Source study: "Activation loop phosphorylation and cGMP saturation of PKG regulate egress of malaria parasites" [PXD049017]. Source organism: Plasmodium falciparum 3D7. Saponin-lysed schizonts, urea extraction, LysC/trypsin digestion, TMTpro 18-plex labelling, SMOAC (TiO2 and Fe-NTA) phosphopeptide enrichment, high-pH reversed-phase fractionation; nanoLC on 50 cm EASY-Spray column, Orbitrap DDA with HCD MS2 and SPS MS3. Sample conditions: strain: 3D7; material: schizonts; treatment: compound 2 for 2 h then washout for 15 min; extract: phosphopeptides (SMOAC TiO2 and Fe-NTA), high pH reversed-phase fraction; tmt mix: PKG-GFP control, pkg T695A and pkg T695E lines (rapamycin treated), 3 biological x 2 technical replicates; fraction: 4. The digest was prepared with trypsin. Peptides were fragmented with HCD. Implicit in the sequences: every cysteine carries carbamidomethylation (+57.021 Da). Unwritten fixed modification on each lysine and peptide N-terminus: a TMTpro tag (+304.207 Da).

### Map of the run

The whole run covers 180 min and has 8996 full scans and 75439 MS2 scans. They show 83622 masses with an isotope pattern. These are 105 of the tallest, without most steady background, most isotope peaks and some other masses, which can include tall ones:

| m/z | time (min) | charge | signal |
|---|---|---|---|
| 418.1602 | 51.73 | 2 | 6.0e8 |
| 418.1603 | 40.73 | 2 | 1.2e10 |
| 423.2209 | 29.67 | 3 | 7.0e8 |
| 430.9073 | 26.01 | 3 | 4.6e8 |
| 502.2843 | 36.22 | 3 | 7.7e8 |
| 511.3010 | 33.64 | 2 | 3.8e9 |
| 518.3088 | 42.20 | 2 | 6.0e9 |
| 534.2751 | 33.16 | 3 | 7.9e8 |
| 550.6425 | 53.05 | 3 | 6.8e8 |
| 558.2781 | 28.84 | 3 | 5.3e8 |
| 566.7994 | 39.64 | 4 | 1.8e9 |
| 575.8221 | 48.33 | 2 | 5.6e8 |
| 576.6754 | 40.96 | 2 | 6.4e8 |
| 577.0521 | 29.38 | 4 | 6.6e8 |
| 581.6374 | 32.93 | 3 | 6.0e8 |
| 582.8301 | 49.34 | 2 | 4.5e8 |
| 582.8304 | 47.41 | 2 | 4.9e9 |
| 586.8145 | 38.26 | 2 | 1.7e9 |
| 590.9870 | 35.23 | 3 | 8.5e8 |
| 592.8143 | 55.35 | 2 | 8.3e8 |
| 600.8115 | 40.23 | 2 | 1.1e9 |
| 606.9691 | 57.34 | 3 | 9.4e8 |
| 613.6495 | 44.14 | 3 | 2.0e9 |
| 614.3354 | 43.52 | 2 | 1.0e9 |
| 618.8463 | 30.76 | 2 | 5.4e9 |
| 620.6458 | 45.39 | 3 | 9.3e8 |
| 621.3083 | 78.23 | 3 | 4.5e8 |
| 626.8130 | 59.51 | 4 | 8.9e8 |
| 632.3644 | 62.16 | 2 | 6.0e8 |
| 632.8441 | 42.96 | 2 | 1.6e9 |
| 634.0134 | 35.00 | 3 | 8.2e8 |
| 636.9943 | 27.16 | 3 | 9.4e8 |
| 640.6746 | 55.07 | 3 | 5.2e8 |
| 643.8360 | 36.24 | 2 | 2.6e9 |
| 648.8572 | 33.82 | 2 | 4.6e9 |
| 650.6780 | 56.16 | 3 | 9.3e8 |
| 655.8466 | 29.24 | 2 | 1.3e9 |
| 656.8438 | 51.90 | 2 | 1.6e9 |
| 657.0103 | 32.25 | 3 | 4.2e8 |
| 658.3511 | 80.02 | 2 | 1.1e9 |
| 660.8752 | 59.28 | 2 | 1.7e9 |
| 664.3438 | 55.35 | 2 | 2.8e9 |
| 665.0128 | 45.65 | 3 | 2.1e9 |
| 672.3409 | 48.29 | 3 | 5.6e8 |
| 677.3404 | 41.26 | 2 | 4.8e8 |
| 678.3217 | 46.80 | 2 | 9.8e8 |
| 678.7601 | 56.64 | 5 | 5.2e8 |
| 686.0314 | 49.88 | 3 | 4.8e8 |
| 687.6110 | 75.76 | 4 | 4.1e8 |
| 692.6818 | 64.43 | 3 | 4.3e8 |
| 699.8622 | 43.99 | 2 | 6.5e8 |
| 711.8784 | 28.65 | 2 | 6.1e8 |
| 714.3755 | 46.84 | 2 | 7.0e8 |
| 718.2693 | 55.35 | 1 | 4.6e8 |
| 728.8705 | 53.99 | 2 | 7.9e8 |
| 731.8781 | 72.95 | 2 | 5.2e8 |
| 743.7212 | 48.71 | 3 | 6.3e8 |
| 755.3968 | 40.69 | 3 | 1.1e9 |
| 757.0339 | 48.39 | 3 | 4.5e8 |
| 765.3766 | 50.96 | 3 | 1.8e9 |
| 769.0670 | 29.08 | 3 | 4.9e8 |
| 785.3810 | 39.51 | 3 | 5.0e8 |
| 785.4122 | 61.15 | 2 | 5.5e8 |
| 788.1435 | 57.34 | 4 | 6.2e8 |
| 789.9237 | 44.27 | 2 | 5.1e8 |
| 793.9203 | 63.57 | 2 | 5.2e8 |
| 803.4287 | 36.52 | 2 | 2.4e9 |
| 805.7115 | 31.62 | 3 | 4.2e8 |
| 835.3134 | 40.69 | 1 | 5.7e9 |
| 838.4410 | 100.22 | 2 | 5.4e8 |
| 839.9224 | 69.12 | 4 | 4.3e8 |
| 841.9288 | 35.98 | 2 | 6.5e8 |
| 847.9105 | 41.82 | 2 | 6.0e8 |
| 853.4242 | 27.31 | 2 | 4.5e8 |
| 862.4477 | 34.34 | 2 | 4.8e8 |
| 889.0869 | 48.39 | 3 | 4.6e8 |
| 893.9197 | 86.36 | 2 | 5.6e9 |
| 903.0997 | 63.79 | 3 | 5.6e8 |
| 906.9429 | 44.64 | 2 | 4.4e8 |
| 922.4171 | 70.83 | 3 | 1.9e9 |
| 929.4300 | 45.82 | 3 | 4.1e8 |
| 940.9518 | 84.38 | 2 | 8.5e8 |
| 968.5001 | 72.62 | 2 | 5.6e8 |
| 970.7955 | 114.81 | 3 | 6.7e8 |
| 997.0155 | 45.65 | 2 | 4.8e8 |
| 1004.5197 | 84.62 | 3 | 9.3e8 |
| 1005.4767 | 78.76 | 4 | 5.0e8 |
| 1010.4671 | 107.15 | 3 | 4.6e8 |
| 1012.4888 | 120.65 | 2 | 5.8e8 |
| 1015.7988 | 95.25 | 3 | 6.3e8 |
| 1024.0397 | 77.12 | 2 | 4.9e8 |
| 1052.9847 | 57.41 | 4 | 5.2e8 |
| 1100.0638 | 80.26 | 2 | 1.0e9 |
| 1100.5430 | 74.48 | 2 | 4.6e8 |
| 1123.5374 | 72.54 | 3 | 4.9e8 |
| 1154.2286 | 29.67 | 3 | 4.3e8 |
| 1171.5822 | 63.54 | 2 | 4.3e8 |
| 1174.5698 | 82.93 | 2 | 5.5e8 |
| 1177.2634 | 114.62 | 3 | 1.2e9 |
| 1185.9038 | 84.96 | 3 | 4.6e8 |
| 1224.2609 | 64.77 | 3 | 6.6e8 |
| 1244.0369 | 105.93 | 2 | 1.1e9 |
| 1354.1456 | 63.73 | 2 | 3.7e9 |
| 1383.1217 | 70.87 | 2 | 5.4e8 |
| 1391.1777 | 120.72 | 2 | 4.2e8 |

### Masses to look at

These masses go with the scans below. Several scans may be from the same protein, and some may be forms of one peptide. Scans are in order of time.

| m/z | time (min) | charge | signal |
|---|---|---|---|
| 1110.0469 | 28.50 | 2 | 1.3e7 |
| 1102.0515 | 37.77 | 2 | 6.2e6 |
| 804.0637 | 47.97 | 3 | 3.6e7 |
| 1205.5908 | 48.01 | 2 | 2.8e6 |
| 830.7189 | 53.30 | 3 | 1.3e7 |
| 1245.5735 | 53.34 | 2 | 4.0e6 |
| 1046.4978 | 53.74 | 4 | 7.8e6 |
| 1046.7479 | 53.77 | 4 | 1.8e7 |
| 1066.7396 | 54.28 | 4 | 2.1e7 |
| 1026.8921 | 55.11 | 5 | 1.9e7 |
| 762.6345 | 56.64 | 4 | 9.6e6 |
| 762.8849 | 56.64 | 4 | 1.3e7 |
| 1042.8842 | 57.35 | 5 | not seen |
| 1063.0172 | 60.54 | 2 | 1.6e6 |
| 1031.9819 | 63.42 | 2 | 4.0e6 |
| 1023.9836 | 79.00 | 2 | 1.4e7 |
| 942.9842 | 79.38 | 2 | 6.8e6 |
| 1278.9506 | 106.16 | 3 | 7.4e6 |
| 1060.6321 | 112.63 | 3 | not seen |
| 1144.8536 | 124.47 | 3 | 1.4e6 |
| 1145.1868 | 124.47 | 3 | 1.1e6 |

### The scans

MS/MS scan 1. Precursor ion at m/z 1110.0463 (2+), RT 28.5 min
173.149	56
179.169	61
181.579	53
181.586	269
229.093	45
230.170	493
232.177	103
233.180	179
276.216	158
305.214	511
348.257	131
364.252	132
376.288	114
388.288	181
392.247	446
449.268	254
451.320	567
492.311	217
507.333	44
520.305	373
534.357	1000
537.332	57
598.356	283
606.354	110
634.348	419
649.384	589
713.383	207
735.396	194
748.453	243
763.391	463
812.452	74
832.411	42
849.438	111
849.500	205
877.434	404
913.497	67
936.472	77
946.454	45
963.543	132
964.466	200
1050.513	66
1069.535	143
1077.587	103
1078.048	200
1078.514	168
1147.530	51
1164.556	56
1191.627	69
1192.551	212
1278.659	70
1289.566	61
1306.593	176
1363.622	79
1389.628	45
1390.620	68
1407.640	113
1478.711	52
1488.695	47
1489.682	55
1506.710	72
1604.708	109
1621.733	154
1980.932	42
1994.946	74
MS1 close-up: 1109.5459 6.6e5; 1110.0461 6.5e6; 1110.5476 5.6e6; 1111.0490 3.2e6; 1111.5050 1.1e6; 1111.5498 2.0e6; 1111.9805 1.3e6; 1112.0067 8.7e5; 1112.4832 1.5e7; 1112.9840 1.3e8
Peak identities:
229.093  int NN
305.214  tag ion
364.252  a1
392.247  b1
449.268  b2
451.320  y1
492.311  a3
520.305  b3
534.357  y2-CH4SO
598.356  y2
606.354  a4
634.348  b4
649.384  y3-CH4SO
713.383  y3
735.396  a5
748.453  y4-CH4SO
763.391  b5
812.452  y4
849.438  a6
849.500  y5-CH4SO
877.434  b6
913.497  y5
936.472  a7
946.454  b7-H2O
963.543  y6-CH4SO
964.466  b7
1050.513  a8
1077.587  y7-CH4SO
1078.048  prec-CH4SO^2+
1078.514  b8
1164.556  a9
1191.627  y8-CH4SO
1192.551  b9
1278.659  y9-CH4SO
1289.566  b10-NH3
1306.593  b10
1389.628  b11-H2O
1390.620  b11-NH3
1407.640  b11
1478.711  a12
1488.695  b12-H2O
1489.682  b12-NH3
1506.710  b12
1604.708  b13-NH3
1621.733  b13
Best hit: SGANENSNNNTVDM[Oxidation]K
Chance of being right: 99%

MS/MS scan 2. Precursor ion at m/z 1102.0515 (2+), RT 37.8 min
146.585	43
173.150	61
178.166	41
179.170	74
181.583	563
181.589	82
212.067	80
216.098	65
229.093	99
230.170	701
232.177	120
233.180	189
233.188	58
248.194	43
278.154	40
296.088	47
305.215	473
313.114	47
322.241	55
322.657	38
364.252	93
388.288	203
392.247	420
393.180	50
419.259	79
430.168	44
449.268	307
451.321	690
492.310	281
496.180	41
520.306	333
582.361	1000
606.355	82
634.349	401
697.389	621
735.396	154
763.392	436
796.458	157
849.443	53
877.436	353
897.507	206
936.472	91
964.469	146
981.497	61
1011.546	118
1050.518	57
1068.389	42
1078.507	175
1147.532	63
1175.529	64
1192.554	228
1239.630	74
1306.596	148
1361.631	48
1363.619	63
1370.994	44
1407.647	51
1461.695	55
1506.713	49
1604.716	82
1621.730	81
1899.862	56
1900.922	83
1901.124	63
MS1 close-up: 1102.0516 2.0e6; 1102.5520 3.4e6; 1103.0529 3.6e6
Compared with scan 1, this peptide measures about 15.99 Da lighter. Recurring here: scan 1's b7, b8, b9, b10, b11, b12, b13 and y1. Moved by the same mass: scan 1's y2 to 582.361, y3 to 697.389, y4 to 796.458, y5 to 897.507.
Peak identities:
216.098  int NT
229.093  int NN
305.215  tag ion
364.252  a1
392.247  b1
430.168  int NSNN
449.268  b2
451.321  y1
492.310  a3
520.306  b3
582.361  y2
606.355  a4
634.349  b4
697.389  y3
735.396  a5
763.392  b5
796.458  y4
849.443  a6
877.436  b6
897.507  y5
936.472  a7
964.469  b7
1011.546  y6
1050.518  a8
1078.507  b8
1175.529  b9-NH3
1192.554  b9
1239.630  y8
1306.596  b10
1407.647  b11
1506.713  b12
1604.716  b13-NH3
1621.730  b13
Best hit: SGANENSNNNTVDMK
Chance of being right: 99%

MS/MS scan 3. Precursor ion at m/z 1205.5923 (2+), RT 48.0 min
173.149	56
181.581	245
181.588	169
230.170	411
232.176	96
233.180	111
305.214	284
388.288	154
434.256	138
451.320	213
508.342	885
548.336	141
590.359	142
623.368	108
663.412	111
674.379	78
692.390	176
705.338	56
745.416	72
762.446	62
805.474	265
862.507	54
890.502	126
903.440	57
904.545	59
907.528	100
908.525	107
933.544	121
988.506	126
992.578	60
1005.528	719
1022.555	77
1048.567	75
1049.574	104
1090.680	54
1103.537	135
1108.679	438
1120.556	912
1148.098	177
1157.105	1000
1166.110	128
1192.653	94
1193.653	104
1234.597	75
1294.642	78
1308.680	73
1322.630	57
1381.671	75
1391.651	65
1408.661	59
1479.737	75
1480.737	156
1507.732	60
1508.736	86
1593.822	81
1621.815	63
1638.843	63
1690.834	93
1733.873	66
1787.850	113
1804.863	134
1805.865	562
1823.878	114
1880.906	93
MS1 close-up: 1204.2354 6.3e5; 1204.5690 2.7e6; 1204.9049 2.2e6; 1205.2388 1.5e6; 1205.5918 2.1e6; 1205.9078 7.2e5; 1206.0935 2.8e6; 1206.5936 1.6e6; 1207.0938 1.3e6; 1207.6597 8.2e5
Peak identities:
305.214  tag ion
434.256  b1
451.320  y1
508.342  y2
590.359  b2
623.368  y3
663.412  a3
674.379  b3-NH3
692.390  y4-H3PO4
745.416  b4-NH3
762.446  b4
805.474  y5-H3PO4
862.507  a5
890.502  b5
904.545  y6-H3PO4
988.506  b6-NH3
1005.528  b6
1103.537  b7-NH3
1120.556  b7
1192.653  y9-H3PO4
1193.653  y9-H3PO4 iso1
1234.597  b8
1408.661  b10
1479.737  a11
1507.732  b11
1508.736  b11 iso1
1804.863  b14-H3PO4
Best hit: ERTAQDDNSSVLS[Phospho]DGK
Chance of being right: 99%

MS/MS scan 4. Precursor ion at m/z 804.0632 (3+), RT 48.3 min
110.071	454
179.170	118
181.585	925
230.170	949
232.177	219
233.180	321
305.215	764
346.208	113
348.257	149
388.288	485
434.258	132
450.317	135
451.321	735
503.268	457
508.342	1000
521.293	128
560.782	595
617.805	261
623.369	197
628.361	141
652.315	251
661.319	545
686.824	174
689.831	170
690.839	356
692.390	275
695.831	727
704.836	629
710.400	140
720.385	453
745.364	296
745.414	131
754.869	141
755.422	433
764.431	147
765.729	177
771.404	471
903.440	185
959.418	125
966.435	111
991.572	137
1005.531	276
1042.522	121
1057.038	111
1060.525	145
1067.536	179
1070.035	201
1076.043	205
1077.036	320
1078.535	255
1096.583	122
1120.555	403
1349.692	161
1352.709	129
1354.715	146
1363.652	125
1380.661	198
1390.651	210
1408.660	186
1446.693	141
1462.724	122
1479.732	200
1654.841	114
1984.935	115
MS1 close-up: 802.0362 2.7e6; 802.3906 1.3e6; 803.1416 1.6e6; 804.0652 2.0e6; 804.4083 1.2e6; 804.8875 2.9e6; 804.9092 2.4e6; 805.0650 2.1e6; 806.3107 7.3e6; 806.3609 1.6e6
Peak identities:
305.215  tag ion
346.208  b3^2+
434.258  b1
451.321  y1
503.268  b6^2+
508.342  y2
560.782  b7^2+
617.805  b8^2+
623.369  y3
652.315  b9-H2O^2+
661.319  b9^2+
692.390  y4-H2O
695.831  b10-H3PO4^2+
710.400  y4
745.364  b11-H3PO4^2+
745.414  b4-NH3
771.404  prec-H3PO4^3+
991.572  y7-H3PO4
1005.531  b6
1120.555  b7
1390.651  b10-H3PO4
Best hit: ERTAQDDNSS[Phospho]VLSDGK
Chance of being right: 45%
Also possible: ERTAQDDNSSVLS[Phospho]DGK, 45%; ERTAQDDNS[Phospho]SVLSDGK, 10%

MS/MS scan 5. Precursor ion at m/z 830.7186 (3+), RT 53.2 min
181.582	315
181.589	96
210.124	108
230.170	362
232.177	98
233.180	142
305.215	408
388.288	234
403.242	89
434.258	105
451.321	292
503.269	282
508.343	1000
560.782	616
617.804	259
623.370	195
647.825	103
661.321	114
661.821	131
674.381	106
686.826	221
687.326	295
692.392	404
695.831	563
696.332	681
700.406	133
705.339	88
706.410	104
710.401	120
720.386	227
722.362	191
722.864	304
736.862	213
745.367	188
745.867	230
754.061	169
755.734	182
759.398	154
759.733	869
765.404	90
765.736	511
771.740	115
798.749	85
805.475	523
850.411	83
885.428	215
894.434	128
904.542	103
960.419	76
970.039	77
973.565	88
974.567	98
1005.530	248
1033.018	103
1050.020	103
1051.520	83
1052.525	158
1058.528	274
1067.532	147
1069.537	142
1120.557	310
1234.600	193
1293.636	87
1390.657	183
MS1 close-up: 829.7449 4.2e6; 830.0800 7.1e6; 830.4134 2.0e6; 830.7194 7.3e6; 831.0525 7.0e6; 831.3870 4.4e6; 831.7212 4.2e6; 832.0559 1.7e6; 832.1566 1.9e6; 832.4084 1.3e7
Compared with scan 3, this peptide measures about 79.96 Da heavier. The peaks in common include scan 3's b1, b6, b7, b8, y1, y2 and y3.
Peak identities:
305.215  tag ion
403.242  y5-H3PO4^2+
434.258  b1
451.321  y1
503.269  b6^2+
508.343  y2
560.782  b7^2+
617.804  b8^2+
623.370  y3
661.321  b9^2+
661.821  b9^2+ iso1
674.381  b3-NH3
692.392  y4-H3PO4
695.831  b10-H3PO4^2+
696.332  b10-H3PO4^2+ iso1
745.367  b11-H3PO4^2+
745.867  b11-H3PO4^2+ iso1
805.475  y5-H3PO4
904.542  y6-H3PO4
1005.530  b6
1120.557  b7
1234.600  b8
1390.657  b10-H3PO4
Best hit: ERTAQDDNSS[Phospho]VLS[Phospho]DGK
Chance of being right: 98%

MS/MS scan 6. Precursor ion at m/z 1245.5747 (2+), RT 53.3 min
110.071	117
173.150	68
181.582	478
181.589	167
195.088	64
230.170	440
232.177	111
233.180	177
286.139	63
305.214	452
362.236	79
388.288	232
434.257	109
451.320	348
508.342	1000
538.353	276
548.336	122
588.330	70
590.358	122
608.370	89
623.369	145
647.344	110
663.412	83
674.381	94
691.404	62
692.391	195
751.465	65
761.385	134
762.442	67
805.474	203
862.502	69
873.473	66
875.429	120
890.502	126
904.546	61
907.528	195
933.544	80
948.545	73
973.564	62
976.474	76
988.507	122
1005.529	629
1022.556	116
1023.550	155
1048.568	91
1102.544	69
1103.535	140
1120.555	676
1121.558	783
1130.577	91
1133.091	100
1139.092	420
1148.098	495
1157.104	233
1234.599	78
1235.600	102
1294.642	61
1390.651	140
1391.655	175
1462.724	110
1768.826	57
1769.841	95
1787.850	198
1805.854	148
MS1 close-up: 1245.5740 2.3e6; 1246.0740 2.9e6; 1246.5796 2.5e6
Same neutral mass as scan 5, in a different charge state and at about the same time. Shared peaks include that scan's b1, b6, b7, b8, y1, y2 and y3.
Peak identities:
305.214  tag ion
434.257  b1
451.320  y1
508.342  y2
590.358  b2
623.369  y3
663.412  a3
674.381  b3-NH3
691.404  b3
692.391  y4-H3PO4
762.442  b4
805.474  y5-H3PO4
862.502  a5
873.473  b5-NH3
890.502  b5
904.546  y6-H3PO4
988.507  b6-NH3
1005.529  b6
1102.544  b7-H2O
1103.535  b7-NH3
1120.555  b7
1121.558  b7 iso1
1234.599  b8
1235.600  b8 iso1
1390.651  b10-H3PO4
1391.655  b10-H3PO4 iso1
Best hit: ERTAQDDNSS[Phospho]VLS[Phospho]DGK
Chance of being right: 70%
Also possible: ERTAQDDNS[Phospho]SVLS[Phospho]DGK, 30%

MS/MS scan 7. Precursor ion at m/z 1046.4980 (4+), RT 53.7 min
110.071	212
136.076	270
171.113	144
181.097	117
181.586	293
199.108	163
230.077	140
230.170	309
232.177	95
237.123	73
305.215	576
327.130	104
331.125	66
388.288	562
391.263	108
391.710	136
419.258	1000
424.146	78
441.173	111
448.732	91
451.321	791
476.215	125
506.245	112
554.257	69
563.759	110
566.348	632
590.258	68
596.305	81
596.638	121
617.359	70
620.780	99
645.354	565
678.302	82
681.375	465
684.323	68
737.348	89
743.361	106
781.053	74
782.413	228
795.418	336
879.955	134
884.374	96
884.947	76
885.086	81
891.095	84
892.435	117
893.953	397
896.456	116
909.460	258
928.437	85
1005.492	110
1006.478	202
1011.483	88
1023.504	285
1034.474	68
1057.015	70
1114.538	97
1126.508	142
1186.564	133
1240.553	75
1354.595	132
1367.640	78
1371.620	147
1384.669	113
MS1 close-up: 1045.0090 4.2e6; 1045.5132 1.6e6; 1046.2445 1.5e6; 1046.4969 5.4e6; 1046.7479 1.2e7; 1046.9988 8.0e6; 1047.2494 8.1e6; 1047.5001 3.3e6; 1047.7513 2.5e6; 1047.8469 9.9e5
Peak identities:
110.071  Imm-H
136.076  Imm-Y
171.113  int PT-CO
181.097  int PT-H2O
199.108  int PT
230.077  int ND
305.215  tag ion
327.130  int PND
331.125  int TND
391.263  a1
391.710  b4^2+
419.258  b1
441.173  int PNDN
448.732  b5^2+
451.321  y1
476.215  int PTYN
506.245  b6^2+
554.257  int PNDNL
563.759  b7^2+
566.348  y2
590.258  int PTYNN
596.305  b10^3+
596.638  b10^3+ iso1
617.359  a3
620.780  b8^2+
645.354  b3
681.375  y3
684.323  y9-NH3^2+
782.413  b4
795.418  y4
884.947  b10-H2O^2+
892.435  y5-NH3
893.953  b10^2+
896.456  b5
909.460  y5
1005.492  y6-H2O
1006.478  y6-NH3
1011.483  b6
1023.504  y6
1057.015  b13^2+
1126.508  b7
1186.564  y7
1240.553  b8
1354.595  b9
1367.640  y9-NH3
1384.669  y9
Best hit: NPEHNDDNNKPNDNLTNDEPTYNNNDDK
Chance of being right: 99%

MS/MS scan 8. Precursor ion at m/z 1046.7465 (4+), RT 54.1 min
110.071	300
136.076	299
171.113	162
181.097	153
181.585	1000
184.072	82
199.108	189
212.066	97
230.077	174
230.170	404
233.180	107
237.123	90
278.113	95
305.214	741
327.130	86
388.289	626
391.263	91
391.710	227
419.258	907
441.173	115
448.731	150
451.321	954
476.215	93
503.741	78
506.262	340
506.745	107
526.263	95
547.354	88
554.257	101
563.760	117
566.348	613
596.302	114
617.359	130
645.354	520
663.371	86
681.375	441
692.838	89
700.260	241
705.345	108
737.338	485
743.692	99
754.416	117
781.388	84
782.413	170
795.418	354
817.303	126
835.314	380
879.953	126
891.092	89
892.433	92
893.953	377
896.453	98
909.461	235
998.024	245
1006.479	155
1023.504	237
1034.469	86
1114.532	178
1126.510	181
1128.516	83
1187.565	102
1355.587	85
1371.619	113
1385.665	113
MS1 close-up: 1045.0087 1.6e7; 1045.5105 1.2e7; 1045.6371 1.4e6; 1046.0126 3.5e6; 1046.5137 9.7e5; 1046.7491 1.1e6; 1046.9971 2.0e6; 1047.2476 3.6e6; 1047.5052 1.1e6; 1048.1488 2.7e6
Peak identities:
110.071  Imm-H
136.076  Imm-Y
171.113  int PT-CO
181.097  int PT-H2O
199.108  int PT
230.077  int ND
278.113  int YN
305.214  tag ion
327.130  int PND
391.263  a1
391.710  b4^2+
419.258  b1
448.731  b5^2+
451.321  y1
476.215  int PTYN
503.741  y6-NH3^2+
547.354  int NK
563.760  b7^2+
566.348  y2
596.302  b10^3+
617.359  a3
645.354  b3
663.371  y3-H2O
681.375  y3
692.838  y9^2+
754.416  a4
782.413  b4
795.418  y4
891.092  b18^3+
892.433  y5-NH3
893.953  b10^2+
896.453  b5
909.461  y5
1006.479  y6-NH3
1023.504  y6
1114.532  b14^2+
1126.510  b7
Best hit: NPEHNDDNNKPNDN[Deamidated]LTNDEPTYNNNDDK
Chance of being right: 35%
Also possible: NPEHNDDNNKPN[Deamidated]DNLTNDEPTYNNNDDK, 30%; NPEHNDDNNKPNDNLTNDEPTYNNNDDK at M+1, 25%

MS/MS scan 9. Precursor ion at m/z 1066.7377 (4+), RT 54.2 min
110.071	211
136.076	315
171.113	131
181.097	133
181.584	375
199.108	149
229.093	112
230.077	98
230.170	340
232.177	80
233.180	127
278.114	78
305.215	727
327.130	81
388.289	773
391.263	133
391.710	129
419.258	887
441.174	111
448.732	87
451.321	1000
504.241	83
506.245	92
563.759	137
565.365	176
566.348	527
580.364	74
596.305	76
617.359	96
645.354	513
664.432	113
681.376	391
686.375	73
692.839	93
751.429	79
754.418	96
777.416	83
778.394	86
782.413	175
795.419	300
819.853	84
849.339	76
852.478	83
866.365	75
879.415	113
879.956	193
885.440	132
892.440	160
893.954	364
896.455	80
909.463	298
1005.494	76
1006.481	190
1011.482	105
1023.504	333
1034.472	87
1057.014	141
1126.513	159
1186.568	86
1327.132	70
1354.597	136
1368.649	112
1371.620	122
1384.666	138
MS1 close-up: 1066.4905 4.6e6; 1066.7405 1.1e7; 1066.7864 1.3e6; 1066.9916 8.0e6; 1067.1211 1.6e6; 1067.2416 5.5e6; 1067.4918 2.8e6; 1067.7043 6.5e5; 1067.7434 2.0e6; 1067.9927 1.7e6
Peak identities:
110.071  Imm-H
136.076  Imm-Y
171.113  int PT-CO
181.097  int PT-H2O
199.108  int PT
229.093  int NN
230.077  int ND
278.114  int YN
305.215  tag ion
327.130  int PND
391.263  a1
391.710  b4^2+
419.258  b1
441.174  int PNDN
448.732  b5^2+
451.321  y1
506.245  b6^2+
563.759  b7^2+
566.348  y2
596.305  b10^3+
617.359  a3
645.354  b3
681.376  y3
692.839  y9^2+
754.418  a4
778.394  y4-NH3
782.413  b4
795.419  y4
885.440  b10-NH3^2+
892.440  y5-NH3
893.954  b10^2+
896.455  b5
909.463  y5
1005.494  y6-H2O
1006.481  y6-NH3
1011.482  b6
1023.504  y6
1057.014  b13^2+
1126.513  b7
1186.568  y7
1354.597  b9
1384.666  y9
Best hit: NPEHNDDNNKPNDNLT[Phospho]NDEPTYNNNDDK at M+1
Chance of being right: 60%
Also possible: NPEHNDDNNKPNDNLT[Phospho]N[Deamidated]DEPTYNNNDDK, 20%; NPEHNDDNNKPNDN[Deamidated]LT[Phospho]NDEPTYNNNDDK, 15%

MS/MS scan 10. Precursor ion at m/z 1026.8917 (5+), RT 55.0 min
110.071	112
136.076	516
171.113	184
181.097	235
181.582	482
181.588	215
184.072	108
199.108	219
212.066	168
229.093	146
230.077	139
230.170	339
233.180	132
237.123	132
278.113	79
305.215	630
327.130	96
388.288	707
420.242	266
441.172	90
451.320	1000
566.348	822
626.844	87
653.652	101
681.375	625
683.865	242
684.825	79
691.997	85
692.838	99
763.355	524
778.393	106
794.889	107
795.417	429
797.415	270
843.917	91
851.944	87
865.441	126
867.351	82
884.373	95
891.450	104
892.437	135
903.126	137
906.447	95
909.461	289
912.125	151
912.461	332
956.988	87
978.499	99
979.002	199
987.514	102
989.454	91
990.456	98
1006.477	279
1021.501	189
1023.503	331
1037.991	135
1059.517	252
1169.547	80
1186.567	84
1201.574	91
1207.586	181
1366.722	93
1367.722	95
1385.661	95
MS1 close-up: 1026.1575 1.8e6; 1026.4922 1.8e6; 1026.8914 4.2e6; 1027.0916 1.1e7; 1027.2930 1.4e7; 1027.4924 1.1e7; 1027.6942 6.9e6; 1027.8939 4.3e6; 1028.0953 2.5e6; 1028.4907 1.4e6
Compared with scan 7, the neutral mass is about 947.46 Da heavier. The peaks in common include that scan's y1, y2, y3, y4, y5, y6 and y7. Shifted by that mass, divided by the ion's charge: that scan's b1 to 1366.722 (b7 here), b4^2+ to 865.441 (b10^2+ here), b10^3+ to 912.125 (b16^3+ here).
Peak identities:
110.071  Imm-H
136.076  Imm-Y
171.113  int PT-CO
181.097  int PT-H2O
199.108  int PT
229.093  int NN
230.077  int ND
278.113  int YN
305.215  tag ion
327.130  int PND
420.242  b1
441.172  int PNDN
451.320  y1
566.348  y2
626.844  b6^2+
653.652  b12^3+
681.375  y3
683.865  b7^2+
691.997  b13^3+
692.838  y9^2+
763.355  b4
778.393  y4-NH3
795.417  y4
865.441  b10^2+
891.450  y5-H2O
892.437  y5-NH3
909.461  y5
912.125  b16^3+
912.461  b16^3+ iso1
1006.477  y6-NH3
1023.503  y6
1169.547  y7-NH3
1186.567  y7
1366.722  b7
1367.722  b7 iso1
Best hit: DNNDGKNPEHNDDNNKPNDNLTNDEPTYNNNDDK
Chance of being right: 90%

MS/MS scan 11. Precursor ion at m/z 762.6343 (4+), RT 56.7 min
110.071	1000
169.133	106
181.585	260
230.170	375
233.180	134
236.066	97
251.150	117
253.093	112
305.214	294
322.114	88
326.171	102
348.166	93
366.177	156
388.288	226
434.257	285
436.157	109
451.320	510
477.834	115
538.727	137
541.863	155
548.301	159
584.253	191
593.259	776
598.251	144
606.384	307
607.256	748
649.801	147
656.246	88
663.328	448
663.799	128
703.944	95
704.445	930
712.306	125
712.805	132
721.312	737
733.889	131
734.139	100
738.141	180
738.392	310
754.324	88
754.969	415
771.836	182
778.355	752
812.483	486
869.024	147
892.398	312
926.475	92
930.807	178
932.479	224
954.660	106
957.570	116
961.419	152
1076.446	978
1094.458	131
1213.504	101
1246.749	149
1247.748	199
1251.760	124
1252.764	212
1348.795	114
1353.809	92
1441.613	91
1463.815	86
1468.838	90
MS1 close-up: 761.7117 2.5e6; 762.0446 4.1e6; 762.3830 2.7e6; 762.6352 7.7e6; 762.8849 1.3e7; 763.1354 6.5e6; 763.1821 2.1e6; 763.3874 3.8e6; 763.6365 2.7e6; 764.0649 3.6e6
Peak identities:
110.071  Imm-H
251.150  int HL
253.093  int DH
305.214  tag ion
326.171  int PVE
366.177  int DHL
434.257  b1
451.320  y1
477.834  y3^2+
541.863  y4^2+
548.301  b2
606.384  y5^2+
607.256  b8-H3PO4^2+
656.246  b8^2+
663.328  b3
663.799  b9-H3PO4^2+
704.445  y7^2+
721.312  b10-H3PO4^2+
738.141  prec-H3PO4^4+
738.392  prec-H3PO4^4+ iso1
754.969  y8^2+
771.836  b11-H3PO4^2+
778.355  b4
812.483  y9^2+
869.024  y10^2+
892.398  b5
954.660  y3
957.570  int PVEQAK
961.419  b6-H3PO4
1076.446  b7-H3PO4
1213.504  b8-H3PO4
1441.613  b10-H3PO4
Best hit: ENDDNS[Phospho]DHLDTPVEQAKK
Chance of being right: 99%

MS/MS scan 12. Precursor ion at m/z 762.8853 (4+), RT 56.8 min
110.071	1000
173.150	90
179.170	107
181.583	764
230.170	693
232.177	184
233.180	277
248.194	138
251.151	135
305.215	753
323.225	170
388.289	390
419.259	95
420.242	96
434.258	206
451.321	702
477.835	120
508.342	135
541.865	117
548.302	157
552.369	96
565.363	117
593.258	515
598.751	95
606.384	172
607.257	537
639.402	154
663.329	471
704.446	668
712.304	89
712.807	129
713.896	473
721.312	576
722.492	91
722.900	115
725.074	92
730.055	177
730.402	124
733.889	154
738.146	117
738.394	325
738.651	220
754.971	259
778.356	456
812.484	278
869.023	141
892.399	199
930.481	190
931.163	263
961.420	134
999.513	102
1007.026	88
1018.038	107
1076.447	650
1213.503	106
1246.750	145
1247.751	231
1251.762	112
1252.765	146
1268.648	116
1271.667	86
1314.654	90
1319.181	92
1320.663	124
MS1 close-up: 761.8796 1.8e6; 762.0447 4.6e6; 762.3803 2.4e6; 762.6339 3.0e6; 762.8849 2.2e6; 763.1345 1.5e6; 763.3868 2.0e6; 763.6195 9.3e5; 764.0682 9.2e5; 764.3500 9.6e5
Peak identities:
110.071  Imm-H
251.151  int HL
305.215  tag ion
434.258  b1
451.321  y1
477.835  y3^2+
541.865  y4^2+
548.302  b2
606.384  y5^2+
607.257  b8-H3PO4^2+
663.329  b3
704.446  y7^2+
721.312  b10-H3PO4^2+
738.146  prec-H3PO4^4+
738.394  prec-H3PO4^4+ iso1
738.651  prec-H3PO4^4+ iso2
754.971  y8^2+
778.356  b4
812.484  y9^2+
869.023  y10^2+
892.399  b5
961.420  b6-H3PO4
1076.447  b7-H3PO4
1213.503  b8-H3PO4
Best hit: ENDDNS[Phospho]DHLDTPVEQAKK at M+1
Chance of being right: 99%

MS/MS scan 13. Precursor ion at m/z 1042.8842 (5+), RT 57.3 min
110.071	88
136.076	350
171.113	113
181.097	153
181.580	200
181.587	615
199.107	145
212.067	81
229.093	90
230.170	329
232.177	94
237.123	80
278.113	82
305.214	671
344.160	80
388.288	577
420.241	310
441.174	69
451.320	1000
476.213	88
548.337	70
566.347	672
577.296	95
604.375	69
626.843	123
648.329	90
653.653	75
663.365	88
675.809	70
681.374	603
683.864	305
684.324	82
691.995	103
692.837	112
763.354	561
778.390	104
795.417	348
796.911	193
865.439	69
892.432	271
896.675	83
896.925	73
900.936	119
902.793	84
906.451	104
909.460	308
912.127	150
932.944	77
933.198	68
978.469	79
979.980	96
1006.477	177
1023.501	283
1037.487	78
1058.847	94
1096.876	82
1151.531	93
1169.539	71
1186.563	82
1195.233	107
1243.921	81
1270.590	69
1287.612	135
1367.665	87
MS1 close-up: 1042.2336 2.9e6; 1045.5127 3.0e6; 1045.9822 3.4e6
Relative to scan 10, this peptide measures about 79.96 Da heavier. The peaks in common include scan 10's y1, y2, y3, y4, y5, y6, y7 and y9^2+.
Peak identities:
110.071  Imm-H
136.076  Imm-Y
171.113  int PT-CO
181.097  int PT-H2O
199.107  int PT
229.093  int NN
278.113  int YN
305.214  tag ion
420.241  b1
441.174  int PNDN
451.320  y1
476.213  int PTYN
548.337  y2-H2O
566.347  y2
577.296  b10^3+
604.375  int GKN
626.843  b6^2+
648.329  b3
653.653  b12^3+
663.365  y3-H2O
681.374  y3
683.864  b7^2+
684.324  y9-NH3^2+
691.995  b13^3+
692.837  y9^2+
763.354  b4
778.390  y4-NH3
795.417  y4
796.911  b9^2+
865.439  b10^2+
892.432  y5-NH3
909.460  y5
912.127  b16^3+
979.980  b12^2+
1006.477  y6-NH3
1023.501  y6
1037.487  b13^2+
1058.847  b20^3+
1151.531  b15^2+
1169.539  y7-NH3
1186.563  y7
1270.590  y8-NH3
1287.612  y8
Best hit: DNNDGKNPEHNDDNNKPNDNLT[Phospho]NDEPTYNNNDDK
Chance of being right: 98%

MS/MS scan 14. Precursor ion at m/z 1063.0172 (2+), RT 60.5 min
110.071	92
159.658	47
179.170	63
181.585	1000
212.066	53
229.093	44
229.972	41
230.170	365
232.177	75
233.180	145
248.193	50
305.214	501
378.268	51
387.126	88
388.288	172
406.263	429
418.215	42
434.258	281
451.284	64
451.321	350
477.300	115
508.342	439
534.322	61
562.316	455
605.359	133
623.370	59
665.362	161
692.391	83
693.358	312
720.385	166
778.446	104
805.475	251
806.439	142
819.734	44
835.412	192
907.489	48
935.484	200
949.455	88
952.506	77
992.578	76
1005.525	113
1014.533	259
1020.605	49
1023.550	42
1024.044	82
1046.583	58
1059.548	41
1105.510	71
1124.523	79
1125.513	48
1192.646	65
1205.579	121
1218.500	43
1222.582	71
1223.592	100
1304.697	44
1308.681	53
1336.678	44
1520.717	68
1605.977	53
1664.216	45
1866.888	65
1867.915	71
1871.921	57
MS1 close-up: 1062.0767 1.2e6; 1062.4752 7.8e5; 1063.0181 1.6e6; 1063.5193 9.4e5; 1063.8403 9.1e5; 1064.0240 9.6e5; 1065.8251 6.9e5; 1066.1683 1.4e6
Compared with scan 3, this peptide measures about 285.15 Da lighter. Shared peaks include that scan's y1, y2 and y3. Shifted by that mass: that scan's b4 to 477.300 (b2 here), b5 to 605.359 (b3 here), b6 to 720.385 (b4 here), b7 to 835.412 (b5 here), b8 to 949.455 (b6 here).
Peak identities:
305.214  tag ion
378.268  a1
406.263  b1
451.321  y1
477.300  b2
508.342  y2
605.359  b3
623.370  y3
692.391  y4-H3PO4
720.385  b4
805.475  y5-H3PO4
835.412  b5
949.455  b6
1105.510  b8-H2O
1192.646  y9-H3PO4
1222.582  b9
1223.592  b9 iso1
Best hit: TAQDDNSSVLS[Phospho]DGK
Chance of being right: 99%

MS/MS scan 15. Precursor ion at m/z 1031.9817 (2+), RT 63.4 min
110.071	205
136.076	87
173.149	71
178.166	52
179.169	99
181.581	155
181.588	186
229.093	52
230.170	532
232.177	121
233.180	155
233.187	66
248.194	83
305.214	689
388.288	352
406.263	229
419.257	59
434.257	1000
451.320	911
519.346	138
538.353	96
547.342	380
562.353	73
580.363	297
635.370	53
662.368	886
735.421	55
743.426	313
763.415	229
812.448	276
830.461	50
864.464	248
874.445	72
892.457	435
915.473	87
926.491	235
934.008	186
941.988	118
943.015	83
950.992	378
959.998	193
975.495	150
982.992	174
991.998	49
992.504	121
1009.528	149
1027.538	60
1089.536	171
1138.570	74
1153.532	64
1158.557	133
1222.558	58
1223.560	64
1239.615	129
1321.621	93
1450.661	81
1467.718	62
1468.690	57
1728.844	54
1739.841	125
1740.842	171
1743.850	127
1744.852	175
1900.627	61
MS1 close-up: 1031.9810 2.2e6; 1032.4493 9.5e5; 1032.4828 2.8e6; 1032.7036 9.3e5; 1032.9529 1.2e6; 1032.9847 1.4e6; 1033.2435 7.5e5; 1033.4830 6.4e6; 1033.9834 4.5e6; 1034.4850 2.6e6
Peak identities:
136.076  Imm-Y
305.214  tag ion
406.263  a1
434.257  b1
451.320  y1
519.346  a2
547.342  b2
562.353  y2-H2O
580.363  y2
662.368  b3
735.421  a4
743.426  y3
763.415  b4
812.448  y4-H3PO4
864.464  a5
874.445  b5-H2O
892.457  b5
926.491  y5-H3PO4
975.495  b6-CH4SO
982.992  prec-H3PO4^2+
1089.536  b7-CH4SO
1153.532  b7
1222.558  b8-H3PO4
1223.560  b8-H3PO4 iso1
Best hit: EIDTEM[Oxidation]NS[Phospho]YEK
Chance of being right: 99%

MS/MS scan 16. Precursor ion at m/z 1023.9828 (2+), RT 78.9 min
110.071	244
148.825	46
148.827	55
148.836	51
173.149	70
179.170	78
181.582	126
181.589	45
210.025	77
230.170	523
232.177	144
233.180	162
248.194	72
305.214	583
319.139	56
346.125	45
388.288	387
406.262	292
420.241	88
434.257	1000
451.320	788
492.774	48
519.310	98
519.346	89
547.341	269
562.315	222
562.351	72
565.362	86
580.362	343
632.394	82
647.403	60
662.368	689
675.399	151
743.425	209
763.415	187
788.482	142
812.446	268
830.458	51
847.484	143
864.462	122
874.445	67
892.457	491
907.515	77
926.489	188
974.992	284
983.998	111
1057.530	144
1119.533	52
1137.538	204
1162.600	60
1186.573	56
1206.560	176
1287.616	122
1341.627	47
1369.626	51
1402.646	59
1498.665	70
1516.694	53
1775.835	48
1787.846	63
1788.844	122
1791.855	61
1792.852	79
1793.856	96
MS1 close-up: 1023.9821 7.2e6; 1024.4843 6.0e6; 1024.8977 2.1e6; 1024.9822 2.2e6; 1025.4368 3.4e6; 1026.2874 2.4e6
Against scan 15, the neutral mass is about 16.00 Da lighter. Shared peaks include that scan's b1, b2, b3, b4, b5, y1, y2 and y3. Moved by the same mass: scan 15's b7 to 1137.538.
Peak identities:
305.214  tag ion
346.125  int DTE
406.262  a1
434.257  b1
451.320  y1
519.346  a2
547.341  b2
562.351  y2-H2O
580.362  y2
662.368  b3
743.425  y3
763.415  b4
812.446  y4-H3PO4
864.462  a5
874.445  b5-H2O
892.457  b5
926.489  y5-H3PO4
974.992  prec-H3PO4^2+
1057.530  y6-H3PO4
1119.533  b7-H2O
1137.538  b7
1186.573  y7-H3PO4
1206.560  b8-H3PO4
1287.616  y8-H3PO4
1369.626  b9-H3PO4
1402.646  y9-H3PO4
1498.665  b10-H3PO4
Best hit: EIDTEMNS[Phospho]YEK
Chance of being right: 99%

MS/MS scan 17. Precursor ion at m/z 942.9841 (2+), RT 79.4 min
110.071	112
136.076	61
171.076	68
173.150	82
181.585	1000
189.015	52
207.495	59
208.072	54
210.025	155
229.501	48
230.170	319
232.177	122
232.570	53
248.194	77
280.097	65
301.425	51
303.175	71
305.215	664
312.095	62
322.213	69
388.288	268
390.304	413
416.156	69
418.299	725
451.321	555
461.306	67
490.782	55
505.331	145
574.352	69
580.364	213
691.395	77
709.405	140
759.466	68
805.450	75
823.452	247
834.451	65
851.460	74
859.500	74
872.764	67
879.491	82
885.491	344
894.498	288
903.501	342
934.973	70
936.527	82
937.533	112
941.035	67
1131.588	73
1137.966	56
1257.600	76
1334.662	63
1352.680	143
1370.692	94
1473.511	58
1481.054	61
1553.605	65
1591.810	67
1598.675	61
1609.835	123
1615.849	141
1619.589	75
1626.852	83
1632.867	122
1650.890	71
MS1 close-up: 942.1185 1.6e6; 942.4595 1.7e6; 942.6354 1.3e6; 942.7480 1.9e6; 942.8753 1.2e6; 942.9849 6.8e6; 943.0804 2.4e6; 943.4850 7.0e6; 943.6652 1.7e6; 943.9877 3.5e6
Peak identities:
136.076  Imm-Y
305.215  tag ion
390.304  a1
418.299  b1
451.321  y1
505.331  b2
574.352  b3-H3PO4
580.364  y2
691.395  y3-H2O
709.405  y3
823.452  y4
851.460  b5-H3PO4
936.527  y5
Best hit: ISS[Phospho]NYINEEK
Chance of being right: 98%

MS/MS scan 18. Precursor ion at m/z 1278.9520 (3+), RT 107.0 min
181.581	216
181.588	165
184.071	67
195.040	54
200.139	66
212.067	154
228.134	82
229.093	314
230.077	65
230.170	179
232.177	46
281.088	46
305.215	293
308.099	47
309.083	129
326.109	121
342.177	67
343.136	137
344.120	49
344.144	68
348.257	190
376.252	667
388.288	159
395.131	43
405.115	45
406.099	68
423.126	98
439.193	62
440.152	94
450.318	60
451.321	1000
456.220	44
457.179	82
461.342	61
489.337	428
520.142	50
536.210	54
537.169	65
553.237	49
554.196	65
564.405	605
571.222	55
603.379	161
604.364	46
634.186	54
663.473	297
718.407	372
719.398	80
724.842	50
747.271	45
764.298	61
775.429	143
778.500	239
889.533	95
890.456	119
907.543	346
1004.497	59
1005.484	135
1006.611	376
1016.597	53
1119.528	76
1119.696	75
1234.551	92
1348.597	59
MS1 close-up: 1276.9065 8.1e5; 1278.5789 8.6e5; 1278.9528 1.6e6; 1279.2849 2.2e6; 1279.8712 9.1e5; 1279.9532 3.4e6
Peak identities:
200.139  int IN-CO
228.134  int IN
229.093  int NN
230.077  int ND
305.215  tag ion
342.177  int NNI
343.136  int NNN
344.120  int NDN
344.144  int VED
348.257  a1
376.252  b1
451.321  y1
456.220  int NNNI
457.179  int NNNN
461.342  a2
489.337  b2
564.405  y2
603.379  b3
663.473  y3
718.407  b4
775.429  b5
778.500  y4
889.533  y5-H2O
890.456  b6
907.543  y5
1005.484  b7
1006.611  y6
1119.528  b8
1119.696  y7
1234.551  b9
1348.597  b10
Best hit: AINDGN[Deamidated]DNDNNNNNNINNNNNNIVEDVLK
Chance of being right: 95%

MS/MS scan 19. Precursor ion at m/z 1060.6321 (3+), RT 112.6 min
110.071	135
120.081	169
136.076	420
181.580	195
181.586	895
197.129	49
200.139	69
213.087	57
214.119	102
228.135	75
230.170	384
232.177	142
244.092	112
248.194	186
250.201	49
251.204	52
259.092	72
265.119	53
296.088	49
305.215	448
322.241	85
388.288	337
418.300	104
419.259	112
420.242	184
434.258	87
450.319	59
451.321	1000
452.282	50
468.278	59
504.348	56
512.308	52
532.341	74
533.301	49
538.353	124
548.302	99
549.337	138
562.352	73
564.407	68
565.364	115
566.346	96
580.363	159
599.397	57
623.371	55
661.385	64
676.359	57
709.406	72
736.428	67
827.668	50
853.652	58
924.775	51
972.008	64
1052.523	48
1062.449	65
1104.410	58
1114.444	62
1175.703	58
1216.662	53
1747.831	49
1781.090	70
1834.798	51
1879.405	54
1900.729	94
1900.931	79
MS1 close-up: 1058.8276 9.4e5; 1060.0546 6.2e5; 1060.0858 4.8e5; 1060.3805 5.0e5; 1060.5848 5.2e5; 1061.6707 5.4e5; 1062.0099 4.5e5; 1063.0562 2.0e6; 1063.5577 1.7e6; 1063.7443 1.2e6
Peak identities: no assignments
Best hit: not identified

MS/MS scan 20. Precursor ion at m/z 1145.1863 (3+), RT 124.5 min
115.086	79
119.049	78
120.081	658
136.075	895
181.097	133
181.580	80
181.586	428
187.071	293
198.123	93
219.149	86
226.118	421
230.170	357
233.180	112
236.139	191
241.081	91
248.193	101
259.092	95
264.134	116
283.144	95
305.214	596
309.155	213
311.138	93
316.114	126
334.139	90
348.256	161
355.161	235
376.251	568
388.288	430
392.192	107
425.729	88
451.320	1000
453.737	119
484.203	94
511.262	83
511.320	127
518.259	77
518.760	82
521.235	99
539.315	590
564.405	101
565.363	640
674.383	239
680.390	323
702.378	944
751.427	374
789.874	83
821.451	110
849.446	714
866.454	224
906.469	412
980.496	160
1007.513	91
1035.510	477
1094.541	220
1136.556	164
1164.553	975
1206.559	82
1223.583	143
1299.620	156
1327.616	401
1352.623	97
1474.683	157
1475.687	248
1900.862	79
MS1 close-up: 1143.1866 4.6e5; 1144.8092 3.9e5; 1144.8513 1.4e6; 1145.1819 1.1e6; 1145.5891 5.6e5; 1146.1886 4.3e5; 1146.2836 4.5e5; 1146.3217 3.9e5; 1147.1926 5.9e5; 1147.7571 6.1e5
Peak identities:
120.081  Imm-F
136.075  Imm-Y
187.071  int GE
198.123  int PQ-CO
226.118  int PQ
241.081  int EE-H2O
259.092  int EE
283.144  int YF-CO
305.214  tag ion
311.138  int YF
316.114  int GEE
334.139  int FGE
348.256  a1
355.161  int PQE
376.251  b1
451.320  y1
484.203  int PQEE
511.320  a2
539.315  b2
565.363  y2
674.383  a3
680.390  y3
702.378  b3
751.427  y4
821.451  a4
849.446  b4
866.454  y5
906.469  b5
980.496  y6
1007.513  a6
1035.510  b6
1094.541  y7
1136.556  a7
1164.553  b7
1206.559  y8-NH3
1223.583  y8
1299.620  a8
1327.616  b8
1352.623  y9
1474.683  b9
1475.687  b9 iso1
Best hit: AYYFGEEYFVTT[Phospho]PQEENNDADNK at M+1
Chance of being right: 80%
Also possible: AYYFGEEYFVT[Phospho]TPQEENNDADNK at M+1, 20%

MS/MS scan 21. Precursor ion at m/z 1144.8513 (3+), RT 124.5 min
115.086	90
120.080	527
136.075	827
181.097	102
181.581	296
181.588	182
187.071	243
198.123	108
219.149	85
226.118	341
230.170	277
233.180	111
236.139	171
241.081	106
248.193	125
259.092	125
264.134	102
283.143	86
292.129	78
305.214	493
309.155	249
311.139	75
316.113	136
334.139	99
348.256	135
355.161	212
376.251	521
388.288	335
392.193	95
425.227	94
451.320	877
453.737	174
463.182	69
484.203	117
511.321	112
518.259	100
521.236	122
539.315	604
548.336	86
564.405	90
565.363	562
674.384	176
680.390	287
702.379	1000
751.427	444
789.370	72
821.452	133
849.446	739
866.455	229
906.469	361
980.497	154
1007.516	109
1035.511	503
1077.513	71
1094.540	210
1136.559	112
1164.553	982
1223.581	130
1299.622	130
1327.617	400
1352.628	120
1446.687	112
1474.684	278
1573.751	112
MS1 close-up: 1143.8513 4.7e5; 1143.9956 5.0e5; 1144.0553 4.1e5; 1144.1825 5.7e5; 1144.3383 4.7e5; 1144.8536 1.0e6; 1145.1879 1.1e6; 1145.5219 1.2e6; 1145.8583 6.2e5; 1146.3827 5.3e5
Peak identities:
120.080  Imm-F
136.075  Imm-Y
187.071  int GE
198.123  int PQ-CO
226.118  int PQ
241.081  int EE-H2O
259.092  int EE
283.143  int YF-CO
305.214  tag ion
311.139  int YF
316.113  int GEE
334.139  int FGE
348.256  a1
355.161  int PQE
376.251  b1
451.320  y1
463.182  int FGEE
484.203  int PQEE
511.321  a2
539.315  b2
548.336  y2-NH3
565.363  y2
674.384  a3
680.390  y3
702.379  b3
751.427  y4
789.370  y11^2+
821.452  a4
849.446  b4
866.455  y5
906.469  b5
980.497  y6
1007.516  a6
1035.511  b6
1077.513  y7-NH3
1094.540  y7
1136.559  a7
1164.553  b7
1223.581  y8
1299.622  a8
1327.617  b8
1352.628  y9
1446.687  a9
1474.684  b9
1573.751  b10
Best hit: AYYFGEEYFVTT[Phospho]PQEENNDADNK
Chance of being right: 85%
Also possible: AYYFGEEYFVT[Phospho]TPQEENNDADNK, 15%

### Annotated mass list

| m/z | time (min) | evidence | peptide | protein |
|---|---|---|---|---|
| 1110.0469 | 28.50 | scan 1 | SGANENSNNNTVDM[Oxidation]K | 26S proteasome regulatory subunit RPN2, putative (Q8IKH3) |
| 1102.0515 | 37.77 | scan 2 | SGANENSNNNTVDMK | 26S proteasome regulatory subunit RPN2, putative (Q8IKH3) |
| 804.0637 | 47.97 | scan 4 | ERTAQDDNSS[Phospho]VLSDGK (site uncertain) | 26S proteasome regulatory subunit RPN2, putative (Q8IKH3) |
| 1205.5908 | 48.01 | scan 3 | ERTAQDDNSSVLS[Phospho]DGK | 26S proteasome regulatory subunit RPN2, putative (Q8IKH3) |
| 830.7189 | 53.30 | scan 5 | ERTAQDDNSS[Phospho]VLS[Phospho]DGK | 26S proteasome regulatory subunit RPN2, putative (Q8IKH3) |
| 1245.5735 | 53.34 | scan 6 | ERTAQDDNSS[Phospho]VLS[Phospho]DGK (site uncertain) | 26S proteasome regulatory subunit RPN2, putative (Q8IKH3) |
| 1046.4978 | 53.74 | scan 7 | NPEHNDDNNKPNDNLTNDEPTYNNNDDK | 26S proteasome regulatory subunit RPN2, putative (Q8IKH3) |
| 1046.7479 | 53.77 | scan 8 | NPEHNDDNNKPNDN[Deamidated]LTNDEPTYNNNDDK (modification uncertain) | 26S proteasome regulatory subunit RPN2, putative (Q8IKH3) |
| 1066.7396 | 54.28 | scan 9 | NPEHNDDNNKPNDNLT[Phospho]NDEPTYNNNDDK at M+1 (uncertain) | 26S proteasome regulatory subunit RPN2, putative (Q8IKH3) |
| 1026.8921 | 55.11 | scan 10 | DNNDGKNPEHNDDNNKPNDNLTNDEPTYNNNDDK | 26S proteasome regulatory subunit RPN2, putative (Q8IKH3) |
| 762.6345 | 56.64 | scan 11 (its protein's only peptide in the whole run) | ENDDNS[Phospho]DHLDTPVEQAKK | Uncharacterized protein (C0H5J0) (rests on one peptide) |
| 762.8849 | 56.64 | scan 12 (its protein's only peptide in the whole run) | ENDDNS[Phospho]DHLDTPVEQAKK at M+1 | Uncharacterized protein (C0H5J0) (rests on one peptide) |
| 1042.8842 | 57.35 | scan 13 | DNNDGKNPEHNDDNNKPNDNLT[Phospho]NDEPTYNNNDDK | 26S proteasome regulatory subunit RPN2, putative (Q8IKH3) |
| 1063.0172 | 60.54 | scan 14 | TAQDDNSSVLS[Phospho]DGK | 26S proteasome regulatory subunit RPN2, putative (Q8IKH3) |
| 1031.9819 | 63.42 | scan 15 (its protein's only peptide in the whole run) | EIDTEM[Oxidation]NS[Phospho]YEK | Drug/metabolite transporter DMT1, putative (Q8IBU2) (rests on one peptide) |
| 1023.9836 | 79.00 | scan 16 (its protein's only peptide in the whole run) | EIDTEMNS[Phospho]YEK | Drug/metabolite transporter DMT1, putative (Q8IBU2) (rests on one peptide) |
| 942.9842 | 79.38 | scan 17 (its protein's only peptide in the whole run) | ISS[Phospho]NYINEEK | RanBP2-type domain-containing protein (Q8IBN2) (rests on one peptide) |
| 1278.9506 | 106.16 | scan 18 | AINDGN[Deamidated]DNDNNNNNNINNNNNNIVEDVLK | 26S proteasome regulatory subunit RPN2, putative (Q8IKH3) |
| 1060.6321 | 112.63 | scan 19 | unknown | - |
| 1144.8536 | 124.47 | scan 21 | AYYFGEEYFVTT[Phospho]PQEENNDADNK (site uncertain) | 26S proteasome regulatory subunit RPN2, putative (Q8IKH3) |
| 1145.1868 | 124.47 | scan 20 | AYYFGEEYFVTT[Phospho]PQEENNDADNK at M+1 (site uncertain) | 26S proteasome regulatory subunit RPN2, putative (Q8IKH3) |

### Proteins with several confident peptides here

- Scans 1, 2, 3, 4, 5, 6, 7, 8, 9, 10, 13, 14, 18, 20 and 21: 7 peptides of 26S proteasome regulatory subunit RPN2, putative (PF3D7_1466300, Q8IKH3). These scans cover residues 335-357, 380-442, 1012-1027 and 1087-1101 of its 1172 residues.